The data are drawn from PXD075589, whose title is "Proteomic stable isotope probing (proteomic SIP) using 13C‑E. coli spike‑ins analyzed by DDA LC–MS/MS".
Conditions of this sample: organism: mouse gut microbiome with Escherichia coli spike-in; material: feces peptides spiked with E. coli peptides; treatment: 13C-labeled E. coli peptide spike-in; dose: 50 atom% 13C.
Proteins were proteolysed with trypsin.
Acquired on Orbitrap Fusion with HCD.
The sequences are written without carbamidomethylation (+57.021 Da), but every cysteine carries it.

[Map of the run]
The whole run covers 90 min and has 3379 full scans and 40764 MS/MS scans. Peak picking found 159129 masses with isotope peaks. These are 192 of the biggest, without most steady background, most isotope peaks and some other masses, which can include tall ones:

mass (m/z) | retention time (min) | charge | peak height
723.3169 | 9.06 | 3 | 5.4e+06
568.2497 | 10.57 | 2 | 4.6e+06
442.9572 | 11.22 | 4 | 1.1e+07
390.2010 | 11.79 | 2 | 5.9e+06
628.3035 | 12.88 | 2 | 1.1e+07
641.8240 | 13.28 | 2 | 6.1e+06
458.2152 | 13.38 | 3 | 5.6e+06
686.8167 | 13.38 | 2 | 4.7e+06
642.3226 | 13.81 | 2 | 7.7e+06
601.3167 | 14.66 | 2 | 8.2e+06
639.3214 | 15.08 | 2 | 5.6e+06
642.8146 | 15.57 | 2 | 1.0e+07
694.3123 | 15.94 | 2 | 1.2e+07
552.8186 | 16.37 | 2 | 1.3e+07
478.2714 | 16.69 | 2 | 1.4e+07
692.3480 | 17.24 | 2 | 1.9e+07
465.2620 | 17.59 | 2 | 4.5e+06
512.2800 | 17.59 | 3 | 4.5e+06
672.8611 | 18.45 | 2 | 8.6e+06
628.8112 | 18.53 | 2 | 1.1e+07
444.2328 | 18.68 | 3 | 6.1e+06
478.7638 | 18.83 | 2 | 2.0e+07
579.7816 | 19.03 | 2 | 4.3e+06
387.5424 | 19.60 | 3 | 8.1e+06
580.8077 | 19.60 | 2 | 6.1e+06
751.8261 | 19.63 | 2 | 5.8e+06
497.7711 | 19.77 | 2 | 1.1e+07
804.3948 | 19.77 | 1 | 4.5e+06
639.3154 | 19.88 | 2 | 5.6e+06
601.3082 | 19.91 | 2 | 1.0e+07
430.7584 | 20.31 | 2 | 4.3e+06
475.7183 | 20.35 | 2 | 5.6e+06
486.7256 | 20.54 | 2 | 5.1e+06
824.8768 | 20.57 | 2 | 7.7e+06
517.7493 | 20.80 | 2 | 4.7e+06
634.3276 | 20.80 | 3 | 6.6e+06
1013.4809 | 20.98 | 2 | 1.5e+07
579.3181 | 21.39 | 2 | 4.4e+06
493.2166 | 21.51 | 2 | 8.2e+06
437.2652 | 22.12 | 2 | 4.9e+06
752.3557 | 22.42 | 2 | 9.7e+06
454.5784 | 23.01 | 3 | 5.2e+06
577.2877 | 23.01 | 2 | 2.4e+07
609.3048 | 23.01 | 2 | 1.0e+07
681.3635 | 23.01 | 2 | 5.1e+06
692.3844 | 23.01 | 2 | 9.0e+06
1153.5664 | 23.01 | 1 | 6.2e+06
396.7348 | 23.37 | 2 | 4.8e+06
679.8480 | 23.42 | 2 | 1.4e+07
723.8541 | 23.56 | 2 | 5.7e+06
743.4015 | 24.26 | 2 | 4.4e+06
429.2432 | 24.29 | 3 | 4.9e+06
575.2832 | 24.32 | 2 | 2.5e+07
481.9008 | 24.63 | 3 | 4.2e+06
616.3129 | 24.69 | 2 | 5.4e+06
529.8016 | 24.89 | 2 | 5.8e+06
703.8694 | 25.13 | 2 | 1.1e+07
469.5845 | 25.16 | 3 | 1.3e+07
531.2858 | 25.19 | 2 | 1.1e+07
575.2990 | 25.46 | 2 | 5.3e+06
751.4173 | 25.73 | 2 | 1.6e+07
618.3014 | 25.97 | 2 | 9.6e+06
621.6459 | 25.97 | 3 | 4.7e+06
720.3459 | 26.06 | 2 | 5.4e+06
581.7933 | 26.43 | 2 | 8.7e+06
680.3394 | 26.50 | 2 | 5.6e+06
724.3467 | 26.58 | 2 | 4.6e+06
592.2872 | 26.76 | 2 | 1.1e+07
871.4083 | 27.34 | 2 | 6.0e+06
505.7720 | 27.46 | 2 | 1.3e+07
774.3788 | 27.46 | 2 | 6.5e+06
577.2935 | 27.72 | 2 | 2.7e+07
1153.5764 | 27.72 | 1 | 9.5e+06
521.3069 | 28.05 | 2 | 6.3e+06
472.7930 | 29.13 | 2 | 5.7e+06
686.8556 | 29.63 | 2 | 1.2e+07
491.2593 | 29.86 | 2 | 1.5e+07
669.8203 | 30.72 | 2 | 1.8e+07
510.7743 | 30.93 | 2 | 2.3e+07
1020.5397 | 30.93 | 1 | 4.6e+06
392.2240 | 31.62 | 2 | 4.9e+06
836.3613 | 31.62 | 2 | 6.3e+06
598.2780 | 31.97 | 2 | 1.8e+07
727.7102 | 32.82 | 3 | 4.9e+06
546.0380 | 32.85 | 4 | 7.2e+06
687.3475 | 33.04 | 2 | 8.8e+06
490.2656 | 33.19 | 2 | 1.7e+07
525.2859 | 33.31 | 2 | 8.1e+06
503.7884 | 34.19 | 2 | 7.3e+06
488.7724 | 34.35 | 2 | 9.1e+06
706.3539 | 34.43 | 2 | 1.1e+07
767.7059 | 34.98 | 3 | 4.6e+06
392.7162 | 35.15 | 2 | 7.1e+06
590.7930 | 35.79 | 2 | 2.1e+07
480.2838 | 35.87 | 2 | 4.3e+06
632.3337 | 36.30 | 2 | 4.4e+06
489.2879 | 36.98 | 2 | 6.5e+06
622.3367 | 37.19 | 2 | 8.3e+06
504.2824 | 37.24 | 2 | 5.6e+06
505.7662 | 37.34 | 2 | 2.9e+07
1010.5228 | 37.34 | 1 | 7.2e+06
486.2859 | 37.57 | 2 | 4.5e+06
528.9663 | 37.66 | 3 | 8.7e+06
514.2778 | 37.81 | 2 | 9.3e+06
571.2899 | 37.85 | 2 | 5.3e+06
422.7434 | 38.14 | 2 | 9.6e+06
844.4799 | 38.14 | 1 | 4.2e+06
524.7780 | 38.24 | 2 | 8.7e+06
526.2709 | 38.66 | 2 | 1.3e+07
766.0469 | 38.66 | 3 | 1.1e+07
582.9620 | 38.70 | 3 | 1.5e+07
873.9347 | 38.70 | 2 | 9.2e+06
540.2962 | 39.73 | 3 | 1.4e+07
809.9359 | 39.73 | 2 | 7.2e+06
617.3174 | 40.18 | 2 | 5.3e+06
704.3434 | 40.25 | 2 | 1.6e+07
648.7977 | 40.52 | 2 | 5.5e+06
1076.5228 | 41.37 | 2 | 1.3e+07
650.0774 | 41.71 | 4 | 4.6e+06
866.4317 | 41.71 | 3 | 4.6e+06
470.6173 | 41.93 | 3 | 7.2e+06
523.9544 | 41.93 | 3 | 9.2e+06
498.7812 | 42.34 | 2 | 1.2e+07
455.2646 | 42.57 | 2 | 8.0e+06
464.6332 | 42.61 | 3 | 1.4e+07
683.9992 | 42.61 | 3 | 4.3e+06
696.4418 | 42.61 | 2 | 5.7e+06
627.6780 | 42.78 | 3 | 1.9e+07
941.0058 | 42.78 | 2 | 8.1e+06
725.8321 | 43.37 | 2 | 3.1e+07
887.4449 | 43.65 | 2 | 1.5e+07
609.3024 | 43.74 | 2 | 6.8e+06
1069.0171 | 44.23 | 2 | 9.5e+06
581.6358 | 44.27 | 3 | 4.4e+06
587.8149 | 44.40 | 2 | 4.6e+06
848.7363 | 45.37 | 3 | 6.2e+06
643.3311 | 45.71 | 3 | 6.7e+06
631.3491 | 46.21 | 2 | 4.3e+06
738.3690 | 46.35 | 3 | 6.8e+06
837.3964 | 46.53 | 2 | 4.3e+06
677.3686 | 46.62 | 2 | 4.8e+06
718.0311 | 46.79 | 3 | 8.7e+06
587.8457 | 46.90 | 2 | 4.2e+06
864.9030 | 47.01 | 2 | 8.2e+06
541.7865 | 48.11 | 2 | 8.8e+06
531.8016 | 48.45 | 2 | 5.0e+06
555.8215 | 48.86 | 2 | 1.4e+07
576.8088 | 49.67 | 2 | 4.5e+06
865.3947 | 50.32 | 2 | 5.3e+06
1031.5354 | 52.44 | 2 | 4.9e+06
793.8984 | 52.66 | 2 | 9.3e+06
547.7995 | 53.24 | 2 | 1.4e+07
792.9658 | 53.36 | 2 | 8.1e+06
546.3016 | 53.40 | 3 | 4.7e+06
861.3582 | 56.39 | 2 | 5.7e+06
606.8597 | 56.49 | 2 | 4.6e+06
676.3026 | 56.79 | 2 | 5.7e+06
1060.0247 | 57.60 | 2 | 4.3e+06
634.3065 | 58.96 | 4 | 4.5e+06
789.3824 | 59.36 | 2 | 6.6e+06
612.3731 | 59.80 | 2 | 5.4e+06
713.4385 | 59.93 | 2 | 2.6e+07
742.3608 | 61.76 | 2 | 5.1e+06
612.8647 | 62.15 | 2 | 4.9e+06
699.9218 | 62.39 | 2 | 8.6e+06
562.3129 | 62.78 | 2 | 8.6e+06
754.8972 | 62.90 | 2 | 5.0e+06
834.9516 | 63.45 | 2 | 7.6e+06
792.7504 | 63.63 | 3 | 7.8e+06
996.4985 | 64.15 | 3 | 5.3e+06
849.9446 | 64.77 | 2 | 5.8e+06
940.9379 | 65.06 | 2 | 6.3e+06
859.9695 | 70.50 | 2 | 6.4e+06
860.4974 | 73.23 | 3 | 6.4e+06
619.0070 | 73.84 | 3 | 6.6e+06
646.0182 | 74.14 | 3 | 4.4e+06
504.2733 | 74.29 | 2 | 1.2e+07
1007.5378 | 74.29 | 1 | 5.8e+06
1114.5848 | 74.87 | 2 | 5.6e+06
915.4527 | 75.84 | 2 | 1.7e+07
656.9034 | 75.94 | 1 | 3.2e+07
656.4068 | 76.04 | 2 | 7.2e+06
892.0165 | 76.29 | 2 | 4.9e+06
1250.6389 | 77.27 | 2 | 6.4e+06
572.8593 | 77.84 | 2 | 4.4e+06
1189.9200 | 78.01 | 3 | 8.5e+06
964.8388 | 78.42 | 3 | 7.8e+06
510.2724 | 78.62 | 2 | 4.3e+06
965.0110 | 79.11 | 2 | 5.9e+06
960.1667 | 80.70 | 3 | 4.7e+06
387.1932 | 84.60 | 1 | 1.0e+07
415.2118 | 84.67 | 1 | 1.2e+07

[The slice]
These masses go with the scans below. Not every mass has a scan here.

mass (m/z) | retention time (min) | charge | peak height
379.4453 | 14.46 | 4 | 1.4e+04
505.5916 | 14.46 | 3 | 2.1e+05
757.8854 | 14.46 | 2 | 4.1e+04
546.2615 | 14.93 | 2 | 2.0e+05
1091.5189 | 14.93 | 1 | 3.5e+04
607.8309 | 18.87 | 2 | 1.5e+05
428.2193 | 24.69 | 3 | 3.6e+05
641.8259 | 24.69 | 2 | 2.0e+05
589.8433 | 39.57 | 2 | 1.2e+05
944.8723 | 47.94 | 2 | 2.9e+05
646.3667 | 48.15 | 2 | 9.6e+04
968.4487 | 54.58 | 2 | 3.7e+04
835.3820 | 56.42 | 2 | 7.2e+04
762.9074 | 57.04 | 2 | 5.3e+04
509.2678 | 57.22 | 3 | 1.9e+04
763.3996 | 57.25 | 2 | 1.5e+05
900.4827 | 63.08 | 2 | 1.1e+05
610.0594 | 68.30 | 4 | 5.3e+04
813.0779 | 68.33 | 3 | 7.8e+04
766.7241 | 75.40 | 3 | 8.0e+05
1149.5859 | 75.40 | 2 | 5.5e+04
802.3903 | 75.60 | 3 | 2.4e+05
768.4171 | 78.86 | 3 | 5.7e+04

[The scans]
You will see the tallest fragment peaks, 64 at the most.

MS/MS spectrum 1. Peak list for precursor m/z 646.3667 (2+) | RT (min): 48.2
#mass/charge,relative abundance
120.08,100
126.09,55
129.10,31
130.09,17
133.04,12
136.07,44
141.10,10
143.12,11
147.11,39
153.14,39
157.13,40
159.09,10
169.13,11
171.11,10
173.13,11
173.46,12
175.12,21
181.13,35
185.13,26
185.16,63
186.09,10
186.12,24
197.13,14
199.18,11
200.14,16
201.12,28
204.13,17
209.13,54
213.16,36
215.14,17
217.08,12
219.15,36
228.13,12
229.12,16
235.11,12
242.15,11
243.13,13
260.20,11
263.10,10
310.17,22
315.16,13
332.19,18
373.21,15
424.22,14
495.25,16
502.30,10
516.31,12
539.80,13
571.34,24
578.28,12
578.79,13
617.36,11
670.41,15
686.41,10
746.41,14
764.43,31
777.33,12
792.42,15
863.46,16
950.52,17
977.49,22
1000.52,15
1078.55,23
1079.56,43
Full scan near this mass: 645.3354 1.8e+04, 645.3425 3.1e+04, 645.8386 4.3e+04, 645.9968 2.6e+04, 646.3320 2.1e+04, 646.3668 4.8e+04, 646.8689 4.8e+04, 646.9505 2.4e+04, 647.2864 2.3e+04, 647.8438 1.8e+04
Best hit: VLESVFTQIQK - 95%
Interpreted peaks: F immonium at 120.08, y1-H2O at 129.10, y1-NH3 at 130.09, y1 at 147.11, a2 at 185.16, b2 at 213.16, y4 at 516.31, y5 at 617.36, y6-H2O at 746.41, y6 at 764.43, y8 at 950.52, y9 at 1079.56

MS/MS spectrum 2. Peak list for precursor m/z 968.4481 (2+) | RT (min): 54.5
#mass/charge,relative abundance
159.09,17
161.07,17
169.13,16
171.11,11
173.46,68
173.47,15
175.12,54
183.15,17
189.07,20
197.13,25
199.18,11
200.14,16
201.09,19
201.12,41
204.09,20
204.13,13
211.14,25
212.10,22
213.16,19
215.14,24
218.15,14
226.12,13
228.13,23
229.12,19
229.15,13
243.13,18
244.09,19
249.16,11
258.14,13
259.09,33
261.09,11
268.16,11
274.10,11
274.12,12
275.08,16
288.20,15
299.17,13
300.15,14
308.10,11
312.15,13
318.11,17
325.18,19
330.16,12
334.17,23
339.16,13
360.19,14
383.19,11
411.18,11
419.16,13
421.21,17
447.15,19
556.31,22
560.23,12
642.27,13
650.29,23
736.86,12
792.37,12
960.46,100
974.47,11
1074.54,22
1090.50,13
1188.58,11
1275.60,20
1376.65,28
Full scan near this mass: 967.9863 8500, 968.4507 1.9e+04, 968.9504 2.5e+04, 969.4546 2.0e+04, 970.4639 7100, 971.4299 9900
Best hit: GMEELTSDIPNVSEDATK - 90%
Interpreted peaks: a2 at 161.07, b2 at 189.07, b3 at 318.11, internal IPN at 325.18, a4 at 419.16, b4 at 447.15, b5 at 560.23, internal PNVSED at 642.27, y6 at 650.29, y14-NH3^2 at 736.86, y9 at 960.46, y11 at 1188.58, y12 at 1275.60, y13 at 1376.65

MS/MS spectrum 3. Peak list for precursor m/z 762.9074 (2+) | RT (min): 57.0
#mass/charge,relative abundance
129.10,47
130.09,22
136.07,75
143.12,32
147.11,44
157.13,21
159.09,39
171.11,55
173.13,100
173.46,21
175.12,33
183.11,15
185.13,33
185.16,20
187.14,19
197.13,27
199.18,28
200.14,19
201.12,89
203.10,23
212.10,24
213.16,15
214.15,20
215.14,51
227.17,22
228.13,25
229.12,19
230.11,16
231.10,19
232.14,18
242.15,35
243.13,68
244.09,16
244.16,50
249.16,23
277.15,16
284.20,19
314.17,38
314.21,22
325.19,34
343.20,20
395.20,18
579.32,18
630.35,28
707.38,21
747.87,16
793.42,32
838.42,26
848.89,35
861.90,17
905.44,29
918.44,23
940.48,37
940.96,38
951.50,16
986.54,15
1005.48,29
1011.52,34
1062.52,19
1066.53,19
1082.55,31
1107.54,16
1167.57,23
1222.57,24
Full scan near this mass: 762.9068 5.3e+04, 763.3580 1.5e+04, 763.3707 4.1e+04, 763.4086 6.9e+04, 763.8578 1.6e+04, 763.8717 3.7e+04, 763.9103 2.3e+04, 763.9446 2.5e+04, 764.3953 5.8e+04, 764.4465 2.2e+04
Best hit: SIIEAAFYGNNVVK - 99%
Interpreted peaks: y1-H2O at 129.10, y1-NH3 at 130.09, Y immonium at 136.07, y1 at 147.11, a2 at 173.13, b2-H2O at 183.11, b2 at 201.12, internal IEA at 314.17, b3 at 314.21, y6 at 630.35, y7 at 793.42, y8 at 940.48, y9 at 1011.52, y10 at 1082.55

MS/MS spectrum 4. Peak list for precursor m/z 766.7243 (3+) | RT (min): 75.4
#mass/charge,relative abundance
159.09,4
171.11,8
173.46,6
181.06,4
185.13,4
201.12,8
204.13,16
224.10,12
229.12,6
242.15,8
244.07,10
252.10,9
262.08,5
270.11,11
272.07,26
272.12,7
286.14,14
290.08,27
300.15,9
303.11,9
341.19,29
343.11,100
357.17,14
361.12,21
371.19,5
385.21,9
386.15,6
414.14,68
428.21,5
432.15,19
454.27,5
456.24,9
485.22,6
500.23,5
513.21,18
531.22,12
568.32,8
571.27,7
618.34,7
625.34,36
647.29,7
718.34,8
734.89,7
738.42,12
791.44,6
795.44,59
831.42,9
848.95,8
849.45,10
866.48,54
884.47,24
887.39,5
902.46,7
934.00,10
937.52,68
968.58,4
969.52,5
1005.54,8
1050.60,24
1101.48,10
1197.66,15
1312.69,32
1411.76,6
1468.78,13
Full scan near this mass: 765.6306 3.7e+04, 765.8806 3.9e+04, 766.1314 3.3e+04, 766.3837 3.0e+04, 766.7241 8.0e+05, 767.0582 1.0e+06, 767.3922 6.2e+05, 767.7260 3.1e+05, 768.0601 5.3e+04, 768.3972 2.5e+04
Best hit: ECAAVADLGVDFLAAGIGNIHGK - 99%
Interpreted peaks: internal AV at 171.11, internal LA at 185.13, internal DL-CO at 201.12, y2 at 204.13, internal DL at 229.12, internal AAV at 242.15, a2 at 262.08, b2-H2O at 272.07, internal GVD at 272.12, internal VAD at 286.14, b2 at 290.08, internal ADL at 300.15, internal CAA at 303.11, y3 at 341.19, b3-H2O at 343.11, internal AVAD at 357.17, b3 at 361.12, internal DLGV at 385.21, b4-H2O at 414.14, b4 at 432.15, y4 at 454.27, b5-H2O at 513.21, b5 at 531.22, y5 at 568.32, y6 at 625.34, y15^2 at 734.89, y7 at 738.42, y16^2 at 791.44, y8 at 795.44, y17^2 at 848.95, y9-NH3 at 849.45, y9 at 866.48, y18^2 at 884.47, b9 at 887.39, y19^2 at 934.00, y10 at 937.52, y20^2 at 969.52, y11 at 1050.60, b11 at 1101.48, y12 at 1197.66, y13 at 1312.69, y14 at 1411.76, y15 at 1468.78

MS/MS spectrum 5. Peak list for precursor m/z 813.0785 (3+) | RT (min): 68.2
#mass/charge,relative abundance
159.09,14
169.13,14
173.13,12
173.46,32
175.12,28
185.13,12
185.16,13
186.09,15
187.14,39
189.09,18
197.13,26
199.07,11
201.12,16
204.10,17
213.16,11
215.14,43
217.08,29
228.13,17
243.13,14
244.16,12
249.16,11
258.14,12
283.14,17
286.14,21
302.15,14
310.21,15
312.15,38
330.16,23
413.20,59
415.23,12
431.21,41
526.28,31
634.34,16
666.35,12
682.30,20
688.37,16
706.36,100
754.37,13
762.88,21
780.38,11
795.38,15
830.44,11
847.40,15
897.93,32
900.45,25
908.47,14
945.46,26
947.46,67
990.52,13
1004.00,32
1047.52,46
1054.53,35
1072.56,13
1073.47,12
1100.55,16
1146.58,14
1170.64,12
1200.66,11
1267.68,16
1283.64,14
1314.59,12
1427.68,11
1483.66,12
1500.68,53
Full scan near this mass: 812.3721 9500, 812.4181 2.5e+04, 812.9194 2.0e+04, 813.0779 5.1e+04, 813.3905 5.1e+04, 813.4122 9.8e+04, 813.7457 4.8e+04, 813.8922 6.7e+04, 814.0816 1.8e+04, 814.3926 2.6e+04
Best hit: DTLTIVTADHSHVFSFGGYTLR - 99%
Interpreted peaks: internal VT-CO at 173.13, y1 at 175.12, internal IV-CO at 185.16, internal TL-CO at 187.14, a2 at 189.09, internal TL-H2O at 197.13, b2-H2O at 199.07, internal VT at 201.12, internal IV at 213.16, internal TL at 215.14, b2 at 217.08, b3-H2O at 312.15, b3 at 330.16, b4-H2O at 413.20, b4 at 431.21, b5-H2O at 526.28, y6 at 666.35, y13^2 at 754.37, y15^2 at 847.40, y16^2 at 897.93, y8 at 900.45, y17^2 at 947.46, y18^2 at 1004.00, y9 at 1047.52, y19^2 at 1054.53, y10 at 1146.58, y11 at 1283.64

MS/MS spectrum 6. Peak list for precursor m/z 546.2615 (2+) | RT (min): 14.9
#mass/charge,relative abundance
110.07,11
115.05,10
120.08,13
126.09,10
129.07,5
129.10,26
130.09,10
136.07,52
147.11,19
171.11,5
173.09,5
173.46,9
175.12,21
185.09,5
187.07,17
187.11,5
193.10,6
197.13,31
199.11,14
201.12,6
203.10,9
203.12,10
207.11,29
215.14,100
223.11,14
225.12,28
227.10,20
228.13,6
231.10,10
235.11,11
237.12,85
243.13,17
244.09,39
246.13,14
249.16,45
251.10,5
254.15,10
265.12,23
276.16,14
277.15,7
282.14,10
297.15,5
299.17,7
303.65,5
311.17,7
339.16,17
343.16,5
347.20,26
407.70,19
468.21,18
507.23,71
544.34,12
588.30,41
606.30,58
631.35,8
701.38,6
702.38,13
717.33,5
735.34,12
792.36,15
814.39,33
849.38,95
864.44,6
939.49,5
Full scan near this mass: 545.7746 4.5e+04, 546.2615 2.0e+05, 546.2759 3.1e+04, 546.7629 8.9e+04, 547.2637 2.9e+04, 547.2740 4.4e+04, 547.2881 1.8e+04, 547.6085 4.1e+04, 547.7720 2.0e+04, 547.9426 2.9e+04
Best hit: ELGGEVCATR - 99%
Interpreted peaks: internal GG at 115.05, internal LG at 171.11, internal AT at 173.09, y1 at 175.12, internal GE at 187.07, a2 at 215.14, b2-H2O at 225.12, internal LGG at 228.13, b2 at 243.13, internal GGE at 244.09, y2 at 276.16, b3-H2O at 282.14, y5^2 at 303.65, b4-H2O at 339.16, internal GGEV at 343.16, y3 at 347.20, b5-H2O at 468.21, y4 at 507.23, y5 at 606.30, y6-H2O at 717.33, y6 at 735.34, y7 at 792.36, y8 at 849.38

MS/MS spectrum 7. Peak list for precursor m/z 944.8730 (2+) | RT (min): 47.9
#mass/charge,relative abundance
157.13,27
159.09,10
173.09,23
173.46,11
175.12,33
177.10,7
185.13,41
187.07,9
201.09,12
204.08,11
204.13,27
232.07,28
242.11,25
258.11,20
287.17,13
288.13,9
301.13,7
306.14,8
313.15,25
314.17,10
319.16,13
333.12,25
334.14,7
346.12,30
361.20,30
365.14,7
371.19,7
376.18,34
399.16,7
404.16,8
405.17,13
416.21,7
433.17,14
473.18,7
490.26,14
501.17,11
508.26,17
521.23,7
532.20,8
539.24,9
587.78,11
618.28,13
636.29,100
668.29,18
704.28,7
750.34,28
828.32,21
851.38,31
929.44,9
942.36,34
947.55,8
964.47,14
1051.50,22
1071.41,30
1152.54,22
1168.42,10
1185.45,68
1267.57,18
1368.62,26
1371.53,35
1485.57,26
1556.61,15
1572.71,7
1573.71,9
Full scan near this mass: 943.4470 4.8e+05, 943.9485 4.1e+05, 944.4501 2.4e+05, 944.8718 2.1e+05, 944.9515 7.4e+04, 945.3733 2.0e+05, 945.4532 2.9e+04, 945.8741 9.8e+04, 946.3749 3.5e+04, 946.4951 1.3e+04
Best hit: TACANWNENCCFWR - 99%
Interpreted peaks: W immonium at 159.09, b2 at 173.09, y1 at 175.12, b3 at 333.12, internal CAN at 346.12, y2 at 361.20, b4 at 404.16, b5-NH3 at 501.17, y3 at 508.26, y4 at 668.29, b6 at 704.28, y5 at 828.32, y6 at 942.36, y7 at 1071.41, y8-NH3 at 1168.42, y8 at 1185.45, y9 at 1371.53, y10 at 1485.57, y11 at 1556.61

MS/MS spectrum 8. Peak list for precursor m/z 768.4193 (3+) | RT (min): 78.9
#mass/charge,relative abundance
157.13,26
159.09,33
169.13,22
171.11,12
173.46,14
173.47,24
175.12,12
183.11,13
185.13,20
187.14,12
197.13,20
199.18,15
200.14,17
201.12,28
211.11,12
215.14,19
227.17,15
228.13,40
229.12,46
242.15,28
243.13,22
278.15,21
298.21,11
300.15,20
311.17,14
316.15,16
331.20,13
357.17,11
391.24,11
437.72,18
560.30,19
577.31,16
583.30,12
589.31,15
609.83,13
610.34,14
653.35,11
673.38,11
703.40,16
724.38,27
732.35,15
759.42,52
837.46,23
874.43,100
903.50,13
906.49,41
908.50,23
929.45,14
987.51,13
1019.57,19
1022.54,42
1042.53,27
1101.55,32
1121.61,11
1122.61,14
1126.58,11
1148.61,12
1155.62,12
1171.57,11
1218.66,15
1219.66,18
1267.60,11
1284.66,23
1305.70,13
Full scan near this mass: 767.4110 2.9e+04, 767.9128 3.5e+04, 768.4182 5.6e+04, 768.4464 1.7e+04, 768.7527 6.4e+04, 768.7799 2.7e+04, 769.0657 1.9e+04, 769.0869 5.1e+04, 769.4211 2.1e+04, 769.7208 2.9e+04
Best hit: AIGLESDKDIIEIFGLAEEIK - 99%
Interpreted peaks: a2 at 157.13, b2 at 185.13, b3 at 242.15, internal GLE at 300.15, y5 at 589.31, y7 at 759.42, y8 at 906.49, b9 at 929.45, y9 at 1019.57, y18-H2O^2 at 1022.54, b10 at 1042.53, y10 at 1148.61, b11 at 1155.62, b12 at 1284.66

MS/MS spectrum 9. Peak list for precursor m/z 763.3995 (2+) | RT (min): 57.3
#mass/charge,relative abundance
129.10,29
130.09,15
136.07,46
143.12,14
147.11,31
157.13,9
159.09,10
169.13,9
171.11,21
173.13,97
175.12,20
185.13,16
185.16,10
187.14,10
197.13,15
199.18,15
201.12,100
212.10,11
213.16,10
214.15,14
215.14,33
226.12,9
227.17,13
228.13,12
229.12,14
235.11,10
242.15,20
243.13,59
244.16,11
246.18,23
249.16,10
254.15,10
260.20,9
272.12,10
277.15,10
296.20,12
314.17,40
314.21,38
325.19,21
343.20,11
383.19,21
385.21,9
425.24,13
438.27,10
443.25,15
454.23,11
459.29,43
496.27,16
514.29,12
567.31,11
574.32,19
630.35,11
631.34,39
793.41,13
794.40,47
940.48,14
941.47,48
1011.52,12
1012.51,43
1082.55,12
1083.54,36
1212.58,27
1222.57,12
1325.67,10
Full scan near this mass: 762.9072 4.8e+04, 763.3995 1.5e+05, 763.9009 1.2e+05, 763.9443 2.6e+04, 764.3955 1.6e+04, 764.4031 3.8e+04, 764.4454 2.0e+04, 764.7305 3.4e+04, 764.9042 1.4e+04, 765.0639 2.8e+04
Against scan 3, this peptide measures about 0.98 Da heavier. Shared peaks include scan 3's b2, b3 and y1. Shifted by that mass: that scan's y6 to 631.34, y7 to 794.40, y8 to 941.47, y9 to 1012.51, y10 to 1083.54.
Best hit: SIIEAAFYGN[Deamidated]NVVK - 95%
Interpreted peaks: y1-H2O at 129.10, y1-NH3 at 130.09, Y immonium at 136.07, y1 at 147.11, a2 at 173.13, internal II-CO at 199.18, b2 at 201.12, internal IE-CO at 215.14, internal II at 227.17, internal IE at 243.13, y2 at 246.18, internal EAA at 272.12, b3-H2O at 296.20, internal IEA at 314.17, b3 at 314.21, internal IEAA at 385.21, b4-H2O at 425.24, b4 at 443.25, y4 at 459.29, b5-H2O at 496.27, b5 at 514.29, b6-H2O at 567.31, y5 at 574.32, y6 at 631.34, y7 at 794.40, y8 at 941.47, y9 at 1012.51, y10 at 1083.54, y11 at 1212.58, y12 at 1325.67

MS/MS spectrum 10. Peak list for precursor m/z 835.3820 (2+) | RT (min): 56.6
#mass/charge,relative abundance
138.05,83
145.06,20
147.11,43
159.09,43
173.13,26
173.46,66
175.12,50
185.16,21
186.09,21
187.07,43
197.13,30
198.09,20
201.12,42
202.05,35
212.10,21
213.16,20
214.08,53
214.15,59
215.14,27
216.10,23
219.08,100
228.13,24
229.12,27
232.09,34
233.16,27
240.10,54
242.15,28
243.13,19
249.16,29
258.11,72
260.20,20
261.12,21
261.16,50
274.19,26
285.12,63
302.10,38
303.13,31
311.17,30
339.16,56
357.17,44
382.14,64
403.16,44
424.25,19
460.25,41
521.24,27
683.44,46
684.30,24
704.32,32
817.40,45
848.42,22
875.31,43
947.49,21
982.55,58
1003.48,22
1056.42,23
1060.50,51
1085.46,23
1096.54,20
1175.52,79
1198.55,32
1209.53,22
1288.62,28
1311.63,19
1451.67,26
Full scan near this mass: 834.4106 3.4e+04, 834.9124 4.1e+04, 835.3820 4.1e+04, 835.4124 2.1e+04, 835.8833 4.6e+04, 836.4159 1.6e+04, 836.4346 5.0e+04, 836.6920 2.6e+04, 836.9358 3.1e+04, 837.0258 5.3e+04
Best hit: AM[Oxidation]YIDGWIEDGEVR - 99%
Interpreted peaks: W immonium at 159.09, y1 at 175.12, b2 at 219.08, y2 at 274.19, internal EDG at 302.10, b3 at 382.14, y4 at 460.25, y6 at 704.32, y7 at 817.40, y8 at 1003.48, y9 at 1060.50, y10 at 1175.52, y11 at 1288.62, y12 at 1451.67
Apparently also in the isolation window: EQVIINTWYGGEMK [z=2] - y1 at 147.11, b2 at 258.11, b3 at 357.17, y5 at 521.24, y6 at 684.30, y9 at 1085.46, y10 at 1198.55, y11 at 1311.63

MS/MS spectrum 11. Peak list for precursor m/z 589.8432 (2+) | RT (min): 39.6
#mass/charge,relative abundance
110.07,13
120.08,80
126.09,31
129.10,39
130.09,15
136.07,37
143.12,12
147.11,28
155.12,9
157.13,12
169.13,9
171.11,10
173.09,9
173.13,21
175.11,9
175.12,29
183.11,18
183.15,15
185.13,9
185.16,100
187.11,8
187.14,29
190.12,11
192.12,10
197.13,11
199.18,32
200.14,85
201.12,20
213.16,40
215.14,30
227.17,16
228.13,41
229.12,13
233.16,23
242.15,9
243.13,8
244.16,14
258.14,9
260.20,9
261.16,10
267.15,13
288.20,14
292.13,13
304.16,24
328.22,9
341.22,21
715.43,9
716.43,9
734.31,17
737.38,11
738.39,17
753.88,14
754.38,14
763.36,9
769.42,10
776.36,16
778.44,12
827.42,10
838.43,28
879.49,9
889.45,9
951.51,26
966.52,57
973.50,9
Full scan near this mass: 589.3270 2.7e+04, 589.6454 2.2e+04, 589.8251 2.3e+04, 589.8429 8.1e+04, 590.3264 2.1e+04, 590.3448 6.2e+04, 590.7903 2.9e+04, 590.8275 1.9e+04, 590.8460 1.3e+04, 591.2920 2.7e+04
Best hit: LVSTGYNLLAK - 80%; or something unlisted - 20%
Interpreted peaks: y1-H2O at 129.10, y1-NH3 at 130.09, Y immonium at 136.07, y1 at 147.11, a2 at 185.16, y2-H2O at 200.14, y2-NH3 at 201.12, b2 at 213.16, internal NLL at 341.22, y7 at 778.44, y8 at 879.49, y9 at 966.52

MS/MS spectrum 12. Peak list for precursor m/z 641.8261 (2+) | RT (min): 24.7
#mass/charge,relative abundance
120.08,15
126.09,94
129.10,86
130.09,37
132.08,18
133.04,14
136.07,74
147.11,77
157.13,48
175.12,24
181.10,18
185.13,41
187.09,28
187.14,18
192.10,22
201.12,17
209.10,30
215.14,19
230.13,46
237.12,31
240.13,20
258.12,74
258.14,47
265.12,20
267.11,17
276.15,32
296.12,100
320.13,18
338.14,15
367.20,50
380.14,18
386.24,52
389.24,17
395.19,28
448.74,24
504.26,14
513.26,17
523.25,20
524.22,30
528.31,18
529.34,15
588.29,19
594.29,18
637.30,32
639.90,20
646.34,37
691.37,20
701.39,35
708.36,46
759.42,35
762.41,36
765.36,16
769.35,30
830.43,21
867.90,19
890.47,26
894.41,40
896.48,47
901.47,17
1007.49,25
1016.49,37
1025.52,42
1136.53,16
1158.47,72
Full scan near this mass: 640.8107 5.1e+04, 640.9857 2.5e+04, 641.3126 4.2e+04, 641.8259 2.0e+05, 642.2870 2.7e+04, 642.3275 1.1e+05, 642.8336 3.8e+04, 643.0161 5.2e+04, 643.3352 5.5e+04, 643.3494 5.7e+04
Best hit: AWEHIQEIEK - 99%
Interpreted peaks: y1-H2O at 129.10, y1-NH3 at 130.09, y1 at 147.11, a2 at 230.13, b2 at 258.12, y2-H2O at 258.14, y2 at 276.15, y3 at 389.24, y7^2 at 448.74, y8-H2O^2 at 504.26, y8^2 at 513.26, b4 at 524.22, b5 at 637.30, y5 at 646.34, y6 at 759.42, b6 at 765.36, b7 at 894.41, y7 at 896.48, b8 at 1007.49, y8 at 1025.52, b9 at 1136.53

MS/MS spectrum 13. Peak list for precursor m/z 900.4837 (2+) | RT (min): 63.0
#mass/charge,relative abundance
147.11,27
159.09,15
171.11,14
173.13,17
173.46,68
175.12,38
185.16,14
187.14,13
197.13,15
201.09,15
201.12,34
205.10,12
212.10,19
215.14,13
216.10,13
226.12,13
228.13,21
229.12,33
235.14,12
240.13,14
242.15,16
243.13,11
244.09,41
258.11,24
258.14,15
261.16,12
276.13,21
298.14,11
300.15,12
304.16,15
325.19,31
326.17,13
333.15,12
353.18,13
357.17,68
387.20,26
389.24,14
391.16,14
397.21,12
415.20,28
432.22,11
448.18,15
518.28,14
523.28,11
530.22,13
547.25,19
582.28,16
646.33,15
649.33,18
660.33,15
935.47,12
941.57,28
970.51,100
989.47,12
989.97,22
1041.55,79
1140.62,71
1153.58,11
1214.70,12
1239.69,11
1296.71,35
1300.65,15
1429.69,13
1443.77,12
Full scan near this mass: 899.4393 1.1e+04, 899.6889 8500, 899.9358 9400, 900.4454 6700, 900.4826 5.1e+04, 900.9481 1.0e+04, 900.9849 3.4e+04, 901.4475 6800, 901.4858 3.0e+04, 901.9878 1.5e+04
Best hit: IDQFGVVAPNIQELEK - 99%
Interpreted peaks: y1 at 147.11, a2 at 201.12, b2 at 229.12, y2-H2O at 258.14, internal FGV at 304.16, internal PNI at 325.19, internal QFG at 333.15, b3 at 357.17, y3 at 389.24, internal DQF at 391.16, internal QFGV at 432.22, internal DQFG at 448.18, y4 at 518.28, internal PNIQE at 582.28, y5 at 646.33, b6 at 660.33, y8 at 970.51, y10 at 1140.62, y11 at 1239.69, y12 at 1296.71, y13 at 1443.77

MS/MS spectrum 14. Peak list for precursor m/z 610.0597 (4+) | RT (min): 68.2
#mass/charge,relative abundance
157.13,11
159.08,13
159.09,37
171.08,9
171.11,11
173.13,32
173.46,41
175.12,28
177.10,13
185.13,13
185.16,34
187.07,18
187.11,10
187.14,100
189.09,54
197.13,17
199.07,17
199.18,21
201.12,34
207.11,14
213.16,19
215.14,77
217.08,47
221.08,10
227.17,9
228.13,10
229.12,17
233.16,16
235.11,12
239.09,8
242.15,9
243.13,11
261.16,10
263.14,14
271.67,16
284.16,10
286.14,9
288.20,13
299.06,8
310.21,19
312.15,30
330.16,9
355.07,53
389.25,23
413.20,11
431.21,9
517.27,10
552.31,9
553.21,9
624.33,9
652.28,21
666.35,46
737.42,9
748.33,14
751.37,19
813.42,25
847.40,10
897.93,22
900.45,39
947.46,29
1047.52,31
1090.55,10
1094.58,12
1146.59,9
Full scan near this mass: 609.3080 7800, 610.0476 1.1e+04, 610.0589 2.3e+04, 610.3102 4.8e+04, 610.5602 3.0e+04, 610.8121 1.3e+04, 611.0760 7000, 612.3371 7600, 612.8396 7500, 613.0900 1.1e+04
Same neutral mass as scan 5, at another charge and at about the same time. Recurring here: that scan's y1, y6, y8, y9, y10, y15^2, y16^2 and y17^2.
Best hit: DTLTIVTADHSHVFSFGGYTLR - 99%
Interpreted peaks: y1 at 175.12, a2 at 189.09, b2-H2O at 199.07, b2 at 217.08, y2 at 288.20, b3-H2O at 312.15, b3 at 330.16, y3 at 389.25, b4-H2O at 413.20, b4 at 431.21, y4 at 552.31, y6 at 666.35, y7 at 813.42, y15^2 at 847.40, y16^2 at 897.93, y8 at 900.45, y17^2 at 947.46, y9 at 1047.52, y10 at 1146.59

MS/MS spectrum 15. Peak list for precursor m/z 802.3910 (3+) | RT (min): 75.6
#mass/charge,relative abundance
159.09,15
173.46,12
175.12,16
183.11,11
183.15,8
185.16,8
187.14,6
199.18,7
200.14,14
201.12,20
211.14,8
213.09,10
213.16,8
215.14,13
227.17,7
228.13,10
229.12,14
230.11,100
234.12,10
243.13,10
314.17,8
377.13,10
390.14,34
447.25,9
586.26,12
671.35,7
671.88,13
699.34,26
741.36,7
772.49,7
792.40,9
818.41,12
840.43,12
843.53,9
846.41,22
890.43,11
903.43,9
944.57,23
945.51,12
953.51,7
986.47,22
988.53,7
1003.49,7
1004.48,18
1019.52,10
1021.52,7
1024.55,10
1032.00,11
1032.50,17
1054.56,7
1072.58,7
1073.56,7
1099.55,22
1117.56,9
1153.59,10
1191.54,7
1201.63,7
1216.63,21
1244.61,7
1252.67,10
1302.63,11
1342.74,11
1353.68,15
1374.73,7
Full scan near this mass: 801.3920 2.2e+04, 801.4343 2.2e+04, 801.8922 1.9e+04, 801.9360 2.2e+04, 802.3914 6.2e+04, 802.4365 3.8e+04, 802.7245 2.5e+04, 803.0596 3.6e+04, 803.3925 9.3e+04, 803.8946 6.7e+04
Best hit: QVDPWGGSYYVEALTNEIAHR - 90%
Interpreted peaks: W immonium at 159.09, y1 at 175.12, a2 at 200.14, b2 at 228.13, y7 at 840.43, y16^2 at 890.43, y8 at 953.51, y9 at 1024.55, y18^2 at 1032.00, y18^2 isotope at 1032.50, y10 at 1153.59

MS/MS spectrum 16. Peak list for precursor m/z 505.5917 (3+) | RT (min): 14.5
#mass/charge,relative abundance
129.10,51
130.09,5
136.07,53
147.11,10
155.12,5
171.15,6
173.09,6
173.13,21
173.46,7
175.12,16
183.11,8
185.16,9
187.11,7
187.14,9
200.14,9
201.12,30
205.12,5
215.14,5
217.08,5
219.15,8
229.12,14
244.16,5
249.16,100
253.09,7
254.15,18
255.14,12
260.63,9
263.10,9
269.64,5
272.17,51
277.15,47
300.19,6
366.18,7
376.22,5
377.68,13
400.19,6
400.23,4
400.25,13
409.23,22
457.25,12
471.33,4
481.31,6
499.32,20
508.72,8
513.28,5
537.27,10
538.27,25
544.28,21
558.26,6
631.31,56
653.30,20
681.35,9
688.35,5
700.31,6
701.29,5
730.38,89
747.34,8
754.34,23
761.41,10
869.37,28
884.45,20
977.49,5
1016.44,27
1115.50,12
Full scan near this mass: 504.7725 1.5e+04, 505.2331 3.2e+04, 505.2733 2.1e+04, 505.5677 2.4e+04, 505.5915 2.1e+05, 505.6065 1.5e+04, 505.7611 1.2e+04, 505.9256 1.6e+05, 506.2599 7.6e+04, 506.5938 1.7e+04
Best hit: KATVVFDTDEHPR - 99%
Interpreted peaks: y1 at 175.12, b2-NH3 at 183.11, b2 at 200.14, y3^2 at 205.12, y2-NH3 at 255.14, y4-H2O^2 at 260.63, y4^2 at 269.64, y2 at 272.17, internal TVV at 300.19, y6^2 at 377.68, b4 at 400.25, y3 at 409.23, a5 at 471.33, b5-H2O at 481.31, b5 at 499.32, y8^2 at 508.72, y4 at 538.27, y9^2 at 558.26, y5 at 653.30, y6 at 754.34, b7 at 761.41, y7 at 869.37, b9 at 977.49, y8 at 1016.44, y9 at 1115.50

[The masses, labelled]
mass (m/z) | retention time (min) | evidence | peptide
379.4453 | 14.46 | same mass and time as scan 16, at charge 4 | KATVVFDTDEHPR
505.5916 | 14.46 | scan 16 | KATVVFDTDEHPR
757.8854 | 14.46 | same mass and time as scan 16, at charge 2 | KATVVFDTDEHPR
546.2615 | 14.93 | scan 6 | ELGGEVCATR
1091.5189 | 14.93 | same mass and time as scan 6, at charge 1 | ELGGEVCATR
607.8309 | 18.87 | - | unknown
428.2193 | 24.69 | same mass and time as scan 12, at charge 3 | AWEHIQEIEK
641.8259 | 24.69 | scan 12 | AWEHIQEIEK
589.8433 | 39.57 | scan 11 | LVSTGYNLLAK (uncertain)
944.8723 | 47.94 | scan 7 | TACANWNENCCFWR
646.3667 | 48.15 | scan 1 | VLESVFTQIQK
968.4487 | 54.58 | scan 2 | GMEELTSDIPNVSEDATK
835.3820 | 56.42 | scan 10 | AM[Oxidation]YIDGWIEDGEVR
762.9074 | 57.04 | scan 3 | SIIEAAFYGNNVVK
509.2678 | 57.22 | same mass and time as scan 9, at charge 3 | SIIEAAFYGN[Deamidated]NVVK
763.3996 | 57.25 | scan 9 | SIIEAAFYGN[Deamidated]NVVK
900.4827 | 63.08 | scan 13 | IDQFGVVAPNIQELEK
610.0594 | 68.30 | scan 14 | DTLTIVTADHSHVFSFGGYTLR
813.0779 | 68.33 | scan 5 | DTLTIVTADHSHVFSFGGYTLR
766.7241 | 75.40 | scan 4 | ECAAVADLGVDFLAAGIGNIHGK
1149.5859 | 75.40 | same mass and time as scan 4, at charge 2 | ECAAVADLGVDFLAAGIGNIHGK
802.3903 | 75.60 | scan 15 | QVDPWGGSYYVEALTNEIAHR
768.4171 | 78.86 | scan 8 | AIGLESDKDIIEIFGLAEEIK